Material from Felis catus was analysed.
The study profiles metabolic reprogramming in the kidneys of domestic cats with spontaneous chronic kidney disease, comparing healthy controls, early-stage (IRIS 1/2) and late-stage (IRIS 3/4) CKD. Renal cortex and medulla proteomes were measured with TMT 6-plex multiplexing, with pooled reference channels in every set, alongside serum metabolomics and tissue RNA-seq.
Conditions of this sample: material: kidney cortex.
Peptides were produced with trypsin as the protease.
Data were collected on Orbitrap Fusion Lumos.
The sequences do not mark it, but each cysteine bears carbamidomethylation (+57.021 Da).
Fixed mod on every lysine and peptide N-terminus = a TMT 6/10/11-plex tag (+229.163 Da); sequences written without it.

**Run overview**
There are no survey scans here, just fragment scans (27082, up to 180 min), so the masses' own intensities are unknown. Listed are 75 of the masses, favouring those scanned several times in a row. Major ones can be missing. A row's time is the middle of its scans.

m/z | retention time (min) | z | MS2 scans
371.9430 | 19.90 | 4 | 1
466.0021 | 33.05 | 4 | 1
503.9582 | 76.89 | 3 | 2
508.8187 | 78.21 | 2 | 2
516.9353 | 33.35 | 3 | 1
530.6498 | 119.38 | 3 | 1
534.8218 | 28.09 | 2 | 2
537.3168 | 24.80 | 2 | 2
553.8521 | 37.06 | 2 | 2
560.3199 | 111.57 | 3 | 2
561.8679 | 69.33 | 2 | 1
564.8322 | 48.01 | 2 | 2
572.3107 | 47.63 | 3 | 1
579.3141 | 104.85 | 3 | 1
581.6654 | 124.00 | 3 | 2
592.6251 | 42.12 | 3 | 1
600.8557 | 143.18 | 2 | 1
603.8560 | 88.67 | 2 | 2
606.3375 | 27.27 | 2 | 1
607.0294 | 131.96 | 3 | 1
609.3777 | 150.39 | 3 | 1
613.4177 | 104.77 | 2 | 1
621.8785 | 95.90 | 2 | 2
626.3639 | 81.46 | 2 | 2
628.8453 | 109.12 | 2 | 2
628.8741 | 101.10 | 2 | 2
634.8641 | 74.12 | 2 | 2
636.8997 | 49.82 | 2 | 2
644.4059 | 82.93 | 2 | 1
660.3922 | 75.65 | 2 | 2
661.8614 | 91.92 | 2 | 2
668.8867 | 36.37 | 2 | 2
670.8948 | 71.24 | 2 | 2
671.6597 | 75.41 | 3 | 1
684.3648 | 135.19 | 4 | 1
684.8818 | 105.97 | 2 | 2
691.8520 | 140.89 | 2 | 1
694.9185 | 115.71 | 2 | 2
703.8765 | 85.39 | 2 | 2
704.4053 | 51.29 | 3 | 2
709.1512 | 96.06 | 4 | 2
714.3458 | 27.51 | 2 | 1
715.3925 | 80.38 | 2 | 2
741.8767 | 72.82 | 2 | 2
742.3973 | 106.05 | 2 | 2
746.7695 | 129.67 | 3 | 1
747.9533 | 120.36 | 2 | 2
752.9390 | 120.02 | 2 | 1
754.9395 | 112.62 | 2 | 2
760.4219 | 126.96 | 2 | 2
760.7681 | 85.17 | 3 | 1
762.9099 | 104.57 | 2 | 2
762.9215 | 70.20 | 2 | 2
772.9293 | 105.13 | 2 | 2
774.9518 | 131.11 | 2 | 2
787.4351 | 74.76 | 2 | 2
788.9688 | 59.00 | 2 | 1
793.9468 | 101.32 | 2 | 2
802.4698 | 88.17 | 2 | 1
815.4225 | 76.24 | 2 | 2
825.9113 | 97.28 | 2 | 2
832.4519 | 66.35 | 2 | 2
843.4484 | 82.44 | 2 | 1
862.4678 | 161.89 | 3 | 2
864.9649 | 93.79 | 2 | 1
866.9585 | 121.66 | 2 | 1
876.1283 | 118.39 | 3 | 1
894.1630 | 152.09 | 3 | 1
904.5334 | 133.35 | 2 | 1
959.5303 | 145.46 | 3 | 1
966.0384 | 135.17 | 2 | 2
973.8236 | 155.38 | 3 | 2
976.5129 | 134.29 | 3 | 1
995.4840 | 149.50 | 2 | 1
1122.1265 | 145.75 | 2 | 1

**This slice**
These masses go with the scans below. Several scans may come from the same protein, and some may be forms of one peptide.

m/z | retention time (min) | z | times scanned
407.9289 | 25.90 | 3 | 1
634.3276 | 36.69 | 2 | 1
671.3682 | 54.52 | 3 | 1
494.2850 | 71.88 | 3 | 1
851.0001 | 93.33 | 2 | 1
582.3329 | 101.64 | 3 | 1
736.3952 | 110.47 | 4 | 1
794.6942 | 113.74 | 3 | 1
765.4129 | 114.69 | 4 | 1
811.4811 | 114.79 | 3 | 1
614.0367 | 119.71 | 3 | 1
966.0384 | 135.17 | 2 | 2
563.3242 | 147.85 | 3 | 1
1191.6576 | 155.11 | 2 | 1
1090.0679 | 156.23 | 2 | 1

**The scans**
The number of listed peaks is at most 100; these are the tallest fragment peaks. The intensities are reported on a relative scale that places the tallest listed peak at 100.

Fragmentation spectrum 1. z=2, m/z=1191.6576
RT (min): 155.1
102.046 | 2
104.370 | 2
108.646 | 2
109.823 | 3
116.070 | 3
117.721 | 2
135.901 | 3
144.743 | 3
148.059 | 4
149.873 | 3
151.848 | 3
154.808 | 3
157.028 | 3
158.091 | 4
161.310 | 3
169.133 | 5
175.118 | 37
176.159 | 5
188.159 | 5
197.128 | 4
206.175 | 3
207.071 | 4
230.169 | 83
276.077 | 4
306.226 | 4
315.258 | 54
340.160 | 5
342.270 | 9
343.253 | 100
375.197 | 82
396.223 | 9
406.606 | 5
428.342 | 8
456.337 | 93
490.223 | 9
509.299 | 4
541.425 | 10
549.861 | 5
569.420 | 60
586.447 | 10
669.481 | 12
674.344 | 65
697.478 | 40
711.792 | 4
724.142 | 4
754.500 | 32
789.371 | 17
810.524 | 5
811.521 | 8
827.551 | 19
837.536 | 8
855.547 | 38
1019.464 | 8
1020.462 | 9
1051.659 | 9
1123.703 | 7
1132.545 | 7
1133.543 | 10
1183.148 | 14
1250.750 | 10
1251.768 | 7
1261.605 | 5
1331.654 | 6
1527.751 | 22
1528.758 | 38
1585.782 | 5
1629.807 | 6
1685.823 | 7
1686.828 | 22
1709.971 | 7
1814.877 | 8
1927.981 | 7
Labelled peaks: y1 at 175.118; y3 at 375.197; y4 at 490.223; y6 at 674.344; y7 at 789.371; y9 at 1019.464; y10 at 1132.545; y14 at 1527.751; y16 at 1685.823; b1 at 343.253; b2 at 456.337; b3 at 569.420; b4 at 697.478; b5 at 754.500; b6 at 855.547; b8 at 1051.659; y1-NH3 at 158.091; b6-H2O at 837.536; a1 at 315.258; a2 at 428.342; a3 at 541.425; a4 at 669.481; a6 at 827.551; p-NH3++ at 1183.148; int PV-CO at 169.133; int PV at 197.128; int PVAQ at 396.223; intact tag at 230.169; y9 iso1 at 1020.462; y14 iso1 at 1528.758
Rank 1: ILLQGTPVAQLTEDAIDAER - very strong
Source protein: Complement C3 (C3, A0ABI8ASN1)

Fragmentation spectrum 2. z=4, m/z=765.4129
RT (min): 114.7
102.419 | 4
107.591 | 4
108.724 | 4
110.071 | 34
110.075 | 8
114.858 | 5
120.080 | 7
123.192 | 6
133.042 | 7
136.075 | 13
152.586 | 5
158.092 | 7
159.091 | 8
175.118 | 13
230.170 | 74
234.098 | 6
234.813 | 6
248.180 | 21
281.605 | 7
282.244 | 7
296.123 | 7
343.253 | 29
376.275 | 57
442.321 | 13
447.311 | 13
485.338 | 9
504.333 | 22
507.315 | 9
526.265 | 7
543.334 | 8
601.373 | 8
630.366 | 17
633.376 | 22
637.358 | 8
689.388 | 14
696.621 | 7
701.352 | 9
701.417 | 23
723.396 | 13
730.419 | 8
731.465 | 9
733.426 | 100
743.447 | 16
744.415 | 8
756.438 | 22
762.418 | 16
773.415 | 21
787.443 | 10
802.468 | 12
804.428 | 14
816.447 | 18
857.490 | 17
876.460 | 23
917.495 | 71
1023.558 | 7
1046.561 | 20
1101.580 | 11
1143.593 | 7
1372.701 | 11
Labelled peaks: y1 at 376.275; y2 at 507.315; y4 at 773.415; y6 at 1023.558; y10++ at 723.396; y12++ at 816.447; b3 at 543.334; b4 at 630.366; b5 at 743.447; b6 at 857.490; imm(H) at 110.071; imm(W) at 159.091; intact tag at 230.170
Rank 1: EALSINPTDAWSVHTIAHIHEMK - strong
Source protein: Tetratricopeptide repeat protein 38 (TTC38, A0ABI8A2Z4)

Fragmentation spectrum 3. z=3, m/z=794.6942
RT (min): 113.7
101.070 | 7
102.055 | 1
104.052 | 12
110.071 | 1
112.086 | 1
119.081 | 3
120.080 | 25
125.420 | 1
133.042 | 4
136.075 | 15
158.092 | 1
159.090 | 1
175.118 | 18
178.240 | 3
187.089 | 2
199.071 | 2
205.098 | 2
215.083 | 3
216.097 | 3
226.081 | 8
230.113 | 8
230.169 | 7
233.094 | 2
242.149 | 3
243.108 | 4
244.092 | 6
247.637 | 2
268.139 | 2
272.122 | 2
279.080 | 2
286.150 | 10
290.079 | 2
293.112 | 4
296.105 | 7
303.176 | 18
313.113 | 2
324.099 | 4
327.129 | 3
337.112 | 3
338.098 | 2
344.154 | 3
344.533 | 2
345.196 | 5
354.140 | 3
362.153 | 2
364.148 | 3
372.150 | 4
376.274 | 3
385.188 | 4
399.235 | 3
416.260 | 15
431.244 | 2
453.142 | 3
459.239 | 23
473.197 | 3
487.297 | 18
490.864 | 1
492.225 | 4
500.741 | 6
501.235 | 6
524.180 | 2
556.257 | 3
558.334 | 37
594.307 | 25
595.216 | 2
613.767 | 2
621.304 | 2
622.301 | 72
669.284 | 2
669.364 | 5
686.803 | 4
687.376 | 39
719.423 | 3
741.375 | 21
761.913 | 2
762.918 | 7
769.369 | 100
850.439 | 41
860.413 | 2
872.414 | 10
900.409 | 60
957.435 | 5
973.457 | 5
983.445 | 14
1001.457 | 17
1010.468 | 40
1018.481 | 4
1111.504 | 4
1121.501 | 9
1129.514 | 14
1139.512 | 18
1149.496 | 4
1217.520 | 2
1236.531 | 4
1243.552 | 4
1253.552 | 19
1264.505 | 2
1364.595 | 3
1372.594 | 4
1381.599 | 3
Labelled peaks: y1 at 175.118; y2 at 303.176; y3 at 416.260; y4 at 487.297; y5 at 558.334; y6 at 687.376; y7 at 850.439; y8 at 1010.468; y9 at 1139.512; y10 at 1253.552; y11 at 1381.599; b1 at 345.196; b2 at 459.239; b3 at 622.301; b4 at 769.369; b5 at 900.409; b6 at 1001.457; b7 at 1129.514; b8 at 1243.552; b9 at 1372.594; y1-NH3 at 158.092; y2-NH3 at 286.150; y3-NH3 at 399.235; y6-H2O at 669.364; y9-H2O at 1121.501; y10-NH3 at 1236.531; y11-NH3 at 1364.595; b6-H2O at 983.445; b7-H2O at 1111.504; a2 at 431.244; a3 at 594.307; a4 at 741.375; a5 at 872.414; a6 at 973.457; int MT-CO at 205.098; int MT-H2O at 215.083; int NE-CO at 216.097; int NE-H2O at 226.081; int TQ at 230.113; int MT at 233.094; int IQ at 242.149; int QN at 243.108; int NE at 244.092; int EAA at 272.122; int EC at 290.079; int YE at 293.112; int CY-CO at 296.105; int CY at 324.099; int TQN at 344.154; int QNE-H2O at 354.140; int YEA at 364.148; int QNE at 372.150; int ECY at 453.142; int TQNE at 473.197; int CYEA at 524.180; imm(Q) at 101.070; imm(E) at 102.055; imm(M) at 104.052; imm(R-NH3) at 112.086; imm(F) at 120.080; imm(C(cam)) at 133.042; imm(Y) at 136.075; intact tag at 230.169
Rank 1: DNYFMTQNECYEAAIQR - very strong
Source protein: Acyl-coenzyme A oxidase (ACOX2, A0ABI7YSE2)

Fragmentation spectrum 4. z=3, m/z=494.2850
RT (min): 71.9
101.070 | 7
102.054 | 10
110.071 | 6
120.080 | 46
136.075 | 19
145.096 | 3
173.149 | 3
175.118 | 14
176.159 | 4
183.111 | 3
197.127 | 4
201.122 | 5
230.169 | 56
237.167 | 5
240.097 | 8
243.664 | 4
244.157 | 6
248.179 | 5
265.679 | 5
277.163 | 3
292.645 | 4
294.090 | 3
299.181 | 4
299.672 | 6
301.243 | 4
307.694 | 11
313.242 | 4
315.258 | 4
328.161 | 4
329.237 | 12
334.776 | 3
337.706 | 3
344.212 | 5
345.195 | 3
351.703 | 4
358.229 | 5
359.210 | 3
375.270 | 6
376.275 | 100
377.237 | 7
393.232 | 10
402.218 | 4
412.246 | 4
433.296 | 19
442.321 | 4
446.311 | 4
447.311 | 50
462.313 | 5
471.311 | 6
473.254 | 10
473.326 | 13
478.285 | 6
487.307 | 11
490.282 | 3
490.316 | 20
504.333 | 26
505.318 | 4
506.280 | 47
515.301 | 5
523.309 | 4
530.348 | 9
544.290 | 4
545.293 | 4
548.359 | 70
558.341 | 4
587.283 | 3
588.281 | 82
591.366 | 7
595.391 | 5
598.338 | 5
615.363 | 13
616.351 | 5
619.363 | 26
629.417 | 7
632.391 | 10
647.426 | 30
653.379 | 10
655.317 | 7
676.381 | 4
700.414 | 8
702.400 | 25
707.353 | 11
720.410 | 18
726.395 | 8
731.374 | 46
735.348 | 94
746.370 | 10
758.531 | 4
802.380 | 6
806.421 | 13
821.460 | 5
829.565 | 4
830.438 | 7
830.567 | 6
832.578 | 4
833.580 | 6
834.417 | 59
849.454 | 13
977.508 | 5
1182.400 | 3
Labelled peaks: y1 at 376.275; y2 at 447.311; y3 at 548.359; y4 at 647.426; b1 at 344.212; b2 at 473.254; b3 at 588.281; b4 at 735.348; b5 at 834.417; y3-H2O at 530.348; y3-H2O++ at 265.679; y4-H2O at 629.417; a4 at 707.353; a5 at 806.421; int VT-H2O at 183.111; int VT at 201.122; imm(E) at 102.054; imm(F) at 120.080; intact tag at 230.169
Rank 1: NEDFVVTAK - very strong
Source protein: Complement C3 (C3, A0ABI8ASN1)
Apparently also in the isolation window: DGLTDVYNK (3+), giving b2 at 402.218; y2 at 490.316; b3 at 515.301; b4 at 616.351; y3 at 653.379; b5 at 731.374; b6 at 830.438

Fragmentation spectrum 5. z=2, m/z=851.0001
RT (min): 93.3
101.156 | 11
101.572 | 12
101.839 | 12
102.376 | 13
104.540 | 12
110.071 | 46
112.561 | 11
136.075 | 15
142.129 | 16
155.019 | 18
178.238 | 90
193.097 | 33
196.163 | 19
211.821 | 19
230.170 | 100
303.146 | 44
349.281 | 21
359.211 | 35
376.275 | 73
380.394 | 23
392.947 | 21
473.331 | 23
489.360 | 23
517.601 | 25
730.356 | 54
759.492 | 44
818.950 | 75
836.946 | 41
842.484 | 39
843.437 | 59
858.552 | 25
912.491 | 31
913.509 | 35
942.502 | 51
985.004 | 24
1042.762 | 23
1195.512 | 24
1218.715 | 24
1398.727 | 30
Labelled peaks: y1 at 376.275; y2 at 489.360; y5 at 759.492; y6 at 858.552; b1 at 359.211; b4 at 730.356; b5 at 843.437; b6 at 942.502; p-NH3++ at 842.484; intact tag at 230.170
Rank 1: EQNELVAQALK - very strong
Source protein: J domain-containing protein (DNAJC13, A0ABI8A840)

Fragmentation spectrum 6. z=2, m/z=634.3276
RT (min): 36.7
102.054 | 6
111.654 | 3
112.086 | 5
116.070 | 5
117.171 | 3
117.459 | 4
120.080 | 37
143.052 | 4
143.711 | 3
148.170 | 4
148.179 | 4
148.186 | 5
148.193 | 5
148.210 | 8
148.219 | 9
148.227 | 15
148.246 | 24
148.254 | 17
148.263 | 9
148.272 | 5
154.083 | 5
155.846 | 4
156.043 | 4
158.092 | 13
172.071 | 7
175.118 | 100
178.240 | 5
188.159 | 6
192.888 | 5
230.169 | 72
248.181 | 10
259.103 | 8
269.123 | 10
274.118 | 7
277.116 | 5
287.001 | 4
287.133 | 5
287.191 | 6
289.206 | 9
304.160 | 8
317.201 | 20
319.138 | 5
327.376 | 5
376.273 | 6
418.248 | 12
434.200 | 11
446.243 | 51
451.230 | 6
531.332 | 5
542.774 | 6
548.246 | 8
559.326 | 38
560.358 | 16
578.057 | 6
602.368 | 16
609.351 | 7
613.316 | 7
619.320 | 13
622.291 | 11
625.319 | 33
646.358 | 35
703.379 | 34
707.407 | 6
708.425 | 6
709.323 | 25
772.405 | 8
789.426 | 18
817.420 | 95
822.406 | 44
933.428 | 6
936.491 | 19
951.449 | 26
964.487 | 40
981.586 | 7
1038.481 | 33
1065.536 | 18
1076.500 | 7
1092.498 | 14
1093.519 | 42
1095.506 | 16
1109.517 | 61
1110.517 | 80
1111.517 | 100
Labelled peaks: y1 at 175.118; y2 at 304.160; y3 at 451.230; y5 at 622.291; y6 at 709.323; y7 at 822.406; y8 at 951.449; b1 at 317.201; b2 at 446.243; b3 at 559.326; b4 at 646.358; b5 at 703.379; b6 at 817.420; b7 at 964.487; y1-NH3 at 158.092; y2-NH3 at 287.133; y3-NH3 at 434.200; y4-NH3 at 548.246; b8-NH3 at 1076.500; a1 at 289.206; a2 at 418.248; a3 at 531.332; a6 at 789.426; a7 at 936.491; p-H2O++ at 625.319; int GN at 172.071; int SGN at 259.103; int FE at 277.116; int GNF at 319.138; imm(E) at 102.054; imm(R-NH3) at 112.086; imm(F) at 120.080; intact tag at 230.169
Rank 1: SELSGNFER - very strong
Source protein: Annexin (ANXA5, A0ABI7ZFW7)

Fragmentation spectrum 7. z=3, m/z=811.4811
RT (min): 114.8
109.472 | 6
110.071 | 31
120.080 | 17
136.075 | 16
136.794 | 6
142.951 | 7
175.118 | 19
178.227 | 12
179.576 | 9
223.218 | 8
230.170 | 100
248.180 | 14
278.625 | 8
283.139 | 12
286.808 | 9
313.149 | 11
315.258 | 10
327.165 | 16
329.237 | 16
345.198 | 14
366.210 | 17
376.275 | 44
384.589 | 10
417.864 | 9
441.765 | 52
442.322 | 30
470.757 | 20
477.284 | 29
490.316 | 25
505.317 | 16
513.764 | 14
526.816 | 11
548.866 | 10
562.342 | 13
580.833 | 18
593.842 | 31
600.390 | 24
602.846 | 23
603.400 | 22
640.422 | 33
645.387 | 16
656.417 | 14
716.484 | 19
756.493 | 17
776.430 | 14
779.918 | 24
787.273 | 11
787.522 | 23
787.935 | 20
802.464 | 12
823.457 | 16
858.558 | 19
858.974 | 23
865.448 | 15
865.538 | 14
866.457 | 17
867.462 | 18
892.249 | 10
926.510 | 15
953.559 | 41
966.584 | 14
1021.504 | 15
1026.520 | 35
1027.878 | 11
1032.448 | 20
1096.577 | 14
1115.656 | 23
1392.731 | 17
Labelled peaks: y1 at 376.275; y2 at 490.316; y3 at 603.400; y4 at 716.484; y5 at 787.522; y6 at 858.558; y8 at 1115.656; b1 at 329.237; b2 at 442.322; b4 at 640.422; b6 at 865.538; b7 at 966.584; b9++ at 602.846; b12++ at 787.935; b13++ at 823.457; b14++ at 858.974; b9-H2O++ at 593.842; int TPQ at 327.165; imm(H) at 110.071; intact tag at 230.170
Rank 1: VLPTPQTHTIQEAALLNK - very strong
Source protein: Transglutaminase-like domain-containing protein (EPB42, A0ABI7ZGA9)

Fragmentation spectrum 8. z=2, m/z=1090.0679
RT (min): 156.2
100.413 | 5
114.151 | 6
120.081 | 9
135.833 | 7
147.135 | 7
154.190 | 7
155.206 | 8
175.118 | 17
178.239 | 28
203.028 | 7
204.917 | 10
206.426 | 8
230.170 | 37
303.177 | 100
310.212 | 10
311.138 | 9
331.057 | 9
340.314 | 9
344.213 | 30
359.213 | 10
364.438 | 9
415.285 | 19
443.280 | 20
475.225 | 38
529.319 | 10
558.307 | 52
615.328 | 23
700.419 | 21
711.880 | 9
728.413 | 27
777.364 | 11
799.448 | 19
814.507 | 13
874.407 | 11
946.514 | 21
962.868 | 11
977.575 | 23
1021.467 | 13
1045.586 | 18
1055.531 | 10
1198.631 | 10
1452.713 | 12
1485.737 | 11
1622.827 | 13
Labelled peaks: y1 at 175.118; y2 at 303.177; y4 at 475.225; y8 at 874.407; y9 at 1021.467; b1 at 344.213; b2 at 443.280; b3 at 558.307; b4 at 615.328; b5 at 728.413; b6 at 799.448; b7 at 946.514; b8 at 1045.586; a2 at 415.285; a5 at 700.419; imm(F) at 120.081; intact tag at 230.170
Rank 1: NVDGIAFVIFGVQDGDQR - very strong
Source protein: Complement C3 (C3, A0ABI8ASN1)

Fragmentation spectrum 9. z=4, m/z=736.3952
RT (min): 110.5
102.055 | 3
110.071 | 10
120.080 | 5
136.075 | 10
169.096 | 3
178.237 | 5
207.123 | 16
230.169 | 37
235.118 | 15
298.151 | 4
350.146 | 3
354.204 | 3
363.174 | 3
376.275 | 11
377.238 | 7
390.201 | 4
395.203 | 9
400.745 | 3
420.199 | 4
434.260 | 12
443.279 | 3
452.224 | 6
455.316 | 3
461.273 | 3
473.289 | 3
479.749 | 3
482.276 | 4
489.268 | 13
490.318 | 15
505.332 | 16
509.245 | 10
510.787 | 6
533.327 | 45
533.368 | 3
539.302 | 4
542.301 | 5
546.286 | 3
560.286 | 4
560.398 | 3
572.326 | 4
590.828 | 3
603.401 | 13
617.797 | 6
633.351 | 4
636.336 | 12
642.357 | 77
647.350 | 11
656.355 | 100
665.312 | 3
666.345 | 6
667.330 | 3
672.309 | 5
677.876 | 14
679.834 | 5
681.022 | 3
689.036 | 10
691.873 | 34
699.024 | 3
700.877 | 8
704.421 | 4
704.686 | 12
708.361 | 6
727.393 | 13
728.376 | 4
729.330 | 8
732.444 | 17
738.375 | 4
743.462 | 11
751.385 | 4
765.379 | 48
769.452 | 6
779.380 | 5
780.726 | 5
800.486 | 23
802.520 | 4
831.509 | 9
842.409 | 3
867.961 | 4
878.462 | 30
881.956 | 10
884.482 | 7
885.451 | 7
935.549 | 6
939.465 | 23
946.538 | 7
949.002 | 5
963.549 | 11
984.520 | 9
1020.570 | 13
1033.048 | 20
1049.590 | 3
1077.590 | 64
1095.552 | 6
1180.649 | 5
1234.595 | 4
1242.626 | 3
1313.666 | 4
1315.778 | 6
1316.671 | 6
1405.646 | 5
Labelled peaks: y1 at 376.275; y2 at 490.318; y3 at 603.401; y4 at 732.444; y5 at 831.509; y6 at 946.538; y7++ at 542.301; y8 at 1180.649; y8++ at 590.828; y9++ at 769.452; y11++ at 884.482; y12++ at 949.002; y13++ at 984.520; y14++ at 1033.048; y14+++ at 689.036; b1 at 390.201; b2 at 489.268; b3 at 636.336; b4 at 765.379; b5 at 878.462; b10 at 1405.646; b11++ at 881.956; b13+++ at 666.345; b14+++ at 704.686; b16+++ at 780.726; y2-NH3 at 473.289; a2 at 461.273; int PHD at 350.146; int PAEN[+0.9840]DK at 885.451; imm(E) at 102.055; imm(H) at 110.071; imm(F) at 120.080; intact tag at 230.169
Rank 1: CVFELPAEN[+0.9840]DKPHDVEINK - very strong
Source protein: MSP domain-containing protein (VAPB, A0ABI7WI99)

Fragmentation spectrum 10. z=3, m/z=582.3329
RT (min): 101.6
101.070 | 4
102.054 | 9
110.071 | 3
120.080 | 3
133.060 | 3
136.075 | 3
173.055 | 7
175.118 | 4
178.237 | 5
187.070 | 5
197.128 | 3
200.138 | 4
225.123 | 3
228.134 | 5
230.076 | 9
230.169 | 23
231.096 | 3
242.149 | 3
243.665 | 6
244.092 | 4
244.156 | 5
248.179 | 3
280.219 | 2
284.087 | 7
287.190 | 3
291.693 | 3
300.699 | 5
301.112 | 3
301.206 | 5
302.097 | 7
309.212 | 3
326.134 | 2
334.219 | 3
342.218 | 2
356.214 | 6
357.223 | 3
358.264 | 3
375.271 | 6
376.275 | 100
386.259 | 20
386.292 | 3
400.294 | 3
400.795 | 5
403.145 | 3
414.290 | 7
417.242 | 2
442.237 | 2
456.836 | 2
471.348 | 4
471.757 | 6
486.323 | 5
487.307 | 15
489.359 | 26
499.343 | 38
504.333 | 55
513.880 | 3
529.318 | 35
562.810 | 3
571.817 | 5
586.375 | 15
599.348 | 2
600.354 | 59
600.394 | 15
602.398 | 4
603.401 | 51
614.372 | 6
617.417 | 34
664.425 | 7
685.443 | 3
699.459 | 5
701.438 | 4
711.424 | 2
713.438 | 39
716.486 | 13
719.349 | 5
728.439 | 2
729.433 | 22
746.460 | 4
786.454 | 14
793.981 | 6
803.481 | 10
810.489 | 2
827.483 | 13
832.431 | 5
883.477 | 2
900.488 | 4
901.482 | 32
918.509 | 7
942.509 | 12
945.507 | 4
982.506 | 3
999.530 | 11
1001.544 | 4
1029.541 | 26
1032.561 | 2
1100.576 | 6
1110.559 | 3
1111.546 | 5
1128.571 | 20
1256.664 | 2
Labelled peaks: y1 at 376.275; y2 at 504.333; y3 at 617.417; y3++ at 309.212; y4 at 746.460; y5 at 803.481; y6 at 918.509; b1 at 301.206; b2 at 414.290; b3 at 529.318; b4 at 600.354; b5 at 713.438; b6 at 827.483; b7 at 942.509; b8 at 999.530; b9 at 1128.571; y1-H2O at 358.264; y2-H2O at 486.323; y2-NH3 at 487.307; y2-NH3++ at 244.156; y3-NH3 at 600.394; y3-NH3++ at 300.699; y4-NH3 at 729.433; y5-NH3 at 786.454; y6-NH3 at 901.482; b8-NH3 at 982.506; b9-H2O at 1110.559; b9-NH3 at 1111.546; a2 at 386.292; a5 at 685.443; a9 at 1100.576; int DG at 173.055; int DA at 187.070; int LN-CO at 200.138; int LN at 228.134; int ND at 230.076; int LQ at 242.149; int DGE-H2O at 284.087; int DGE at 302.097; imm(Q) at 101.070; imm(E) at 102.054; intact tag at 230.169
Rank 1: AIDALNDGELQK - very strong
Source protein: STI1 domain-containing protein (ST13, A0ABI8ABR4)

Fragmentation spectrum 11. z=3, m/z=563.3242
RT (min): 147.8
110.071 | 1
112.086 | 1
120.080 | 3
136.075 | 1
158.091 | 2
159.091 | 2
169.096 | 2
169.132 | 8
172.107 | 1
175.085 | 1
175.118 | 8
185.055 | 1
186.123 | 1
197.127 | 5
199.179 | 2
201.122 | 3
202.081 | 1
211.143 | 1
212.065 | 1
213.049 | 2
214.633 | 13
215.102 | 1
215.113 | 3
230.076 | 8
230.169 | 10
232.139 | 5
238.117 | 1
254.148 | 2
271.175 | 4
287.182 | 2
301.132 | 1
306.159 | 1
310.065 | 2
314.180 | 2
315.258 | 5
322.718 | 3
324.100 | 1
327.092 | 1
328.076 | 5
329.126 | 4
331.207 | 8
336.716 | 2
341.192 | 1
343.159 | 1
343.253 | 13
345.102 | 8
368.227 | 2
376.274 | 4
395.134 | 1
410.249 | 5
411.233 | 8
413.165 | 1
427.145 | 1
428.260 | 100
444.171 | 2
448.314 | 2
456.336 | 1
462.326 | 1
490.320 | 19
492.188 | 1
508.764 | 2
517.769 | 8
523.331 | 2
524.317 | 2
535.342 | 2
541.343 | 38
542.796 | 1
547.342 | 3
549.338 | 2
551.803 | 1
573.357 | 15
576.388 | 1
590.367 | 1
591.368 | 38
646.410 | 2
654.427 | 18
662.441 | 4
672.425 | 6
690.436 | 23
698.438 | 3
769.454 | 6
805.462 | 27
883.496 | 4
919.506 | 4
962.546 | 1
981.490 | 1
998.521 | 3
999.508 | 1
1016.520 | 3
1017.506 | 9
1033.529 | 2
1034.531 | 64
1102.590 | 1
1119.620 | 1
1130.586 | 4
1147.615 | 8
Labelled peaks: y1 at 175.118; y2 at 232.139; y3 at 331.207; y4 at 428.260; y4++ at 214.633; y5 at 541.343; y5++ at 271.175; y6 at 654.427; y7 at 769.454; y8 at 883.496; y9 at 998.521; b1 at 343.253; b2 at 490.320; b3 at 591.368; b4 at 690.436; b5 at 805.462; b6 at 919.506; b7 at 1034.531; b8 at 1147.615; y1-NH3 at 158.091; y2-NH3 at 215.113; y3-NH3 at 314.180; y4-H2O at 410.249; y4-NH3 at 411.233; y5-NH3 at 524.317; y9-NH3 at 981.490; b3-H2O at 573.357; b4-H2O at 672.425; b7-H2O at 1016.520; b7-NH3 at 1017.506; b8-NH3 at 1130.586; a1 at 315.258; a2 at 462.326; a4 at 662.441; a8 at 1119.620; int PV-CO at 169.132; int PV at 197.127; int TV at 201.122; int DN-CO at 202.081; int LP at 211.143; int VD at 215.102; int DN at 230.076; int PVG at 254.148; int NDL at 343.159; int DND at 345.102; int VDND at 444.171; imm(R-NH3) at 112.086; imm(F) at 120.080; intact tag at 230.169
Rank 1: IFTVDNDLLPVGR - very strong
Source protein: Complement C3 (C3, A0ABI8ASN1)

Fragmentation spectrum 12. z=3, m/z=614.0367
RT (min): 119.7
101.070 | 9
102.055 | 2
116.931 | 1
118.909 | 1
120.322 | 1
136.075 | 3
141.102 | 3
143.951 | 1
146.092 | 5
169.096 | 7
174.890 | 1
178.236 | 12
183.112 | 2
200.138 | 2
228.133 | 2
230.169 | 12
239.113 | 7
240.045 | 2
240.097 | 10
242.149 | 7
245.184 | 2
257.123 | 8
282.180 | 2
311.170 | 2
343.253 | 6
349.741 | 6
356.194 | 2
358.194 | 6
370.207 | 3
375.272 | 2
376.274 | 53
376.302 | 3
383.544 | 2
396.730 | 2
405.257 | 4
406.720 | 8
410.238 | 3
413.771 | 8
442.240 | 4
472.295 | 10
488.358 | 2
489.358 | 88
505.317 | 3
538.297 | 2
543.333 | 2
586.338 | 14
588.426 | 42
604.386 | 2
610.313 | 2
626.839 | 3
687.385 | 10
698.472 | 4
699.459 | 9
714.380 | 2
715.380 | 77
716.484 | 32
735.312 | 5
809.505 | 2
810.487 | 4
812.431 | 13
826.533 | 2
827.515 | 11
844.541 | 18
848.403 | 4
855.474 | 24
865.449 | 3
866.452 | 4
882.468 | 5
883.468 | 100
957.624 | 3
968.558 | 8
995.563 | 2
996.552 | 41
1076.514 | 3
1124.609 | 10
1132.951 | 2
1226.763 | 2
Labelled peaks: y1 at 376.274; y2 at 489.358; y2++ at 245.184; y3 at 588.426; y4 at 716.484; y5 at 844.541; y6 at 957.624; b1 at 343.253; b2 at 472.295; b3 at 586.338; b4 at 715.380; b5 at 812.431; b6 at 883.468; b7 at 996.552; b8 at 1124.609; y4-H2O at 698.472; y4-NH3 at 699.459; y5-NH3 at 827.515; a4 at 687.385; a6 at 855.474; a7 at 968.558; int PA-CO at 141.102; int PA at 169.096; int QV-CO at 200.138; int QV at 228.133; int IQ at 242.149; int QQ at 257.123; int PAI at 282.180; int QQV at 356.194; int IQQ at 370.207; int PAIQ at 410.238; int PAIQQ at 538.297; imm(Q) at 101.070; imm(E) at 102.055; intact tag at 230.169
Rank 1: LENEPAIQQVLK - very strong
Source protein: Acyl-coenzyme A oxidase (ACOX2, A0ABI7YSE2)

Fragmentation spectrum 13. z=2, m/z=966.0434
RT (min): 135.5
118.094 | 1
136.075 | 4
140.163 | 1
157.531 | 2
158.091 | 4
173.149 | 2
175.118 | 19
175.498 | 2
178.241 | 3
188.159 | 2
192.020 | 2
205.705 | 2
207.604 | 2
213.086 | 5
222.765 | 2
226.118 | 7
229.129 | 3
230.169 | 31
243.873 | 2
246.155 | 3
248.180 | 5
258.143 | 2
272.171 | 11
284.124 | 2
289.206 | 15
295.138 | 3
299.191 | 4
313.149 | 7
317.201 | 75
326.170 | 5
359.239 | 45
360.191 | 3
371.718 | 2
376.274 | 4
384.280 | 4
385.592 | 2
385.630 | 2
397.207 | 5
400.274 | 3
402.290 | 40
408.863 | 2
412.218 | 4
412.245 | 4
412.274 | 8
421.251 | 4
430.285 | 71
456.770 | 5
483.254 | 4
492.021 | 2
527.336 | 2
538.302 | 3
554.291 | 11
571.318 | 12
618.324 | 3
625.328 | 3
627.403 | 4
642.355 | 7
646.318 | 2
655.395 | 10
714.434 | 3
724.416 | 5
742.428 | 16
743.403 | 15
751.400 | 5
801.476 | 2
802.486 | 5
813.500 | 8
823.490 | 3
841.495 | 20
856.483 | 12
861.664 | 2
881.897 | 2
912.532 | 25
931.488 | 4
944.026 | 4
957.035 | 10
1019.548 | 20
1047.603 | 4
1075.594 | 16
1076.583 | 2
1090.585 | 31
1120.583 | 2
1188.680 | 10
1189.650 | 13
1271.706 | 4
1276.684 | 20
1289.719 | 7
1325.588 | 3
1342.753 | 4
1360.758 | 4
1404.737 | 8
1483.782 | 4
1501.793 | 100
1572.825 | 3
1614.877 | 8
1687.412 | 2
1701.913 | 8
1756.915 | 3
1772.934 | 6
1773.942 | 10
Labelled peaks: y1 at 175.118; y2 at 246.155; y3 at 359.239; y5 at 571.318; y6 at 642.355; y7 at 743.403; y8 at 856.483; y9 at 1019.548; y10 at 1090.585; y11 at 1189.650; y12 at 1276.684; y13 at 1404.737; y14 at 1501.793; y14++ at 751.400; y15 at 1614.877; b1 at 317.201; b2 at 430.285; b3 at 527.336; b4 at 655.395; b5 at 742.428; b6 at 841.495; b7 at 912.532; b8 at 1075.594; b9 at 1188.680; b10 at 1289.719; b11 at 1360.758; y1-NH3 at 158.091; y2-NH3 at 229.129; y5-NH3 at 554.291; y6-NH3 at 625.328; y14-H2O at 1483.782; b2-H2O at 412.274; b5-H2O at 724.416; b6-H2O at 823.490; b10-H2O at 1271.706; b11-H2O at 1342.753; a1 at 289.206; a2 at 402.290; a4 at 627.403; a5 at 714.434; a6 at 813.500; a8 at 1047.603; p-H2O++ at 957.035; int PD at 213.086; int PQ at 226.118; int SVA at 258.143; int APD at 284.124; int PQS-H2O at 295.138; int PQS at 313.149; int PDL at 326.170; int APDL at 397.207; int PQSV at 412.218; int PQSVA at 483.254; int PQSVAY at 646.318; imm(Y) at 136.075; intact tag at 230.169
Rank 1: SLPQSVAYLTAPDLAR - very strong
Source protein: Acyl-coenzyme A oxidase (ACOX2, A0ABI7YSE2)

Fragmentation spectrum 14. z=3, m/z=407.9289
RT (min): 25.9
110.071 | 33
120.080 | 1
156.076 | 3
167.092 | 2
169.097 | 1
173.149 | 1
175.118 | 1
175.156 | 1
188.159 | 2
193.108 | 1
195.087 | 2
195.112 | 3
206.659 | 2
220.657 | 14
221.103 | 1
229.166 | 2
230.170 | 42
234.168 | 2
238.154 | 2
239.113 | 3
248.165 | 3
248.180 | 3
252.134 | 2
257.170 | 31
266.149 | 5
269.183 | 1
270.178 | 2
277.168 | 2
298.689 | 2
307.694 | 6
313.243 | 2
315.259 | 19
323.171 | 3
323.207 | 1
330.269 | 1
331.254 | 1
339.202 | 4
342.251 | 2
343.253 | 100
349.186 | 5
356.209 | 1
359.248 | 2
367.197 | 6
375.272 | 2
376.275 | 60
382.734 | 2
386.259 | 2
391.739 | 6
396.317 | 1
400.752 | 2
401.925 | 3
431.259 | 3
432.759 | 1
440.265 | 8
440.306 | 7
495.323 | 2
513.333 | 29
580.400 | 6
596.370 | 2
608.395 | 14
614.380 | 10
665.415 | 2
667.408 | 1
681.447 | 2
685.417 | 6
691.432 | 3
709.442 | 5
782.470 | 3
Labelled peaks: y1 at 376.275; y2 at 513.333; y2++ at 257.170; y3 at 614.380; y3++ at 307.694; y4 at 685.417; y5 at 782.470; y5++ at 391.739; y6++ at 440.265; b1 at 343.253; b2 at 440.306; b4 at 608.395; b5 at 709.442; y1-NH3 at 359.248; y2-H2O at 495.323; y3-H2O at 596.370; y3-H2O++ at 298.689; y4-H2O at 667.408; y5-H2O++ at 382.734; y6-H2O++ at 431.259; b5-H2O at 691.432; a1 at 315.259; a4 at 580.400; a5 at 681.447; p-H2O+++ at 401.925; int PA at 169.097; int PP at 195.112; int TH-H2O at 221.103; int TH at 239.113; int PPA at 266.149; int PPAT at 367.197; imm(H) at 110.071; intact tag at 230.170
Rank 1: IPPATHK - very strong
Source protein: STI1 domain-containing protein (ST13, A0ABI8ABR4)

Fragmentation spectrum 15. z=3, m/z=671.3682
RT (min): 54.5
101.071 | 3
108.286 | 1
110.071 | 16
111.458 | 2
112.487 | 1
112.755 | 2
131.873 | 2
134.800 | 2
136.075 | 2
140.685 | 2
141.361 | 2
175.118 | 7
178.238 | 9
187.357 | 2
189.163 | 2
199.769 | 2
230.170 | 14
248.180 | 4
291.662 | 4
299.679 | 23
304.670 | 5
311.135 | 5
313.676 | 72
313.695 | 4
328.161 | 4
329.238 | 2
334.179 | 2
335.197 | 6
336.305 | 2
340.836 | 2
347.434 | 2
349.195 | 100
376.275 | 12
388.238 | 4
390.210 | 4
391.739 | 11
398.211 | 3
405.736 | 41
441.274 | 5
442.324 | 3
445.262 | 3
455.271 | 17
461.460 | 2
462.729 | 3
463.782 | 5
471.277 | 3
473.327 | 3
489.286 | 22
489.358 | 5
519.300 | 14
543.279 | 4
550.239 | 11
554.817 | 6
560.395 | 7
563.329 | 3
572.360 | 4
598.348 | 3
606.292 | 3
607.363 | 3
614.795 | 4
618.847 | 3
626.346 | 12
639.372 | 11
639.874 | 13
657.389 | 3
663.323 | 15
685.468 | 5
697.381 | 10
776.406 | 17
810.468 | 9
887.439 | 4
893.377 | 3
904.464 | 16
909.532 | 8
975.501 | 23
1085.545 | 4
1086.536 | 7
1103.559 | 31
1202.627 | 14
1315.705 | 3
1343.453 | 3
Labelled peaks: y1 at 175.118; y4 at 390.210; y5 at 550.239; y6 at 663.323; y7 at 776.406; y8 at 904.464; y9 at 975.501; y10 at 1103.559; y11 at 1202.627; y12 at 1315.705; b2 at 388.238; b3 at 489.286; b4 at 626.346; b4++ at 313.676; b5 at 697.381; b5++ at 349.195; b6 at 810.468; b6++ at 405.736; b7 at 909.532; b7++ at 455.271; b8++ at 519.300; b9++ at 554.817; b10++ at 618.847; y8-NH3 at 887.439; y10-H2O at 1085.545; y10-NH3 at 1086.536; y10-H2O++ at 543.279; b3-H2O at 471.277; b4-H2O++ at 304.670; a4 at 598.348; int QAQ at 328.161; imm(Q) at 101.071; imm(H) at 110.071; intact tag at 230.170
Rank 1: SATHALVQAQLICSGAR - very strong
Source protein: Acyl-coenzyme A oxidase (ACOX2, A0ABI7YSE2)

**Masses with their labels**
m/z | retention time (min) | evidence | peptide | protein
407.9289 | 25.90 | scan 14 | IPPATHK | ST13
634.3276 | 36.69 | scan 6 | SELSGNFER | ANXA5
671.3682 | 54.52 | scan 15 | SATHALVQAQLICSGAR | ACOX2
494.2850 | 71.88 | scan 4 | NEDFVVTAK | Complement C3 (A0ABI8ASN1)
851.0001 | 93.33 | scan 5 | EQNELVAQALK | DNAJC13
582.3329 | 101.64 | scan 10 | AIDALNDGELQK | ST13
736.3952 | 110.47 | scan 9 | CVFELPAEN[+0.9840]DKPHDVEINK | VAPB
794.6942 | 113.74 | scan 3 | DNYFMTQNECYEAAIQR | ACOX2
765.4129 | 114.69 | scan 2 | EALSINPTDAWSVHTIAHIHEMK | TTC38
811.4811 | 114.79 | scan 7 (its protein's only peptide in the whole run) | VLPTPQTHTIQEAALLNK | EPB42 (rests on one peptide)
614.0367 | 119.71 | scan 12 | LENEPAIQQVLK | ACOX2
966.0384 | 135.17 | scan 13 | SLPQSVAYLTAPDLAR | ACOX2
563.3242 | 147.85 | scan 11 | IFTVDNDLLPVGR | Complement C3 (A0ABI8ASN1)
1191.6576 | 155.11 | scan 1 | ILLQGTPVAQLTEDAIDAER | Complement C3 (A0ABI8ASN1)
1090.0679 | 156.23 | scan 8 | NVDGIAFVIFGVQDGDQR | Complement C3 (A0ABI8ASN1)

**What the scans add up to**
- Scans 1, 4, 8 and 11: 4 peptides of Complement C3 (C3, A0ABI8ASN1). These scans cover residues 149-161, 264-281, 981-1000 and 1405-1413 of its 1741 residues.
- Scans 3, 12, 13 and 15: 4 peptides of Acyl-coenzyme A oxidase (ACOX2, A0ABI7YSE2). These scans cover residues 67-83, 198-214, 469-484 and 562-573 of its 681 residues.
- Scans 10 and 14: 2 peptides of STI1 domain-containing protein (ST13, A0ABI8ABR4). These scans cover residues 42-48 and 121-132 of its 369 residues.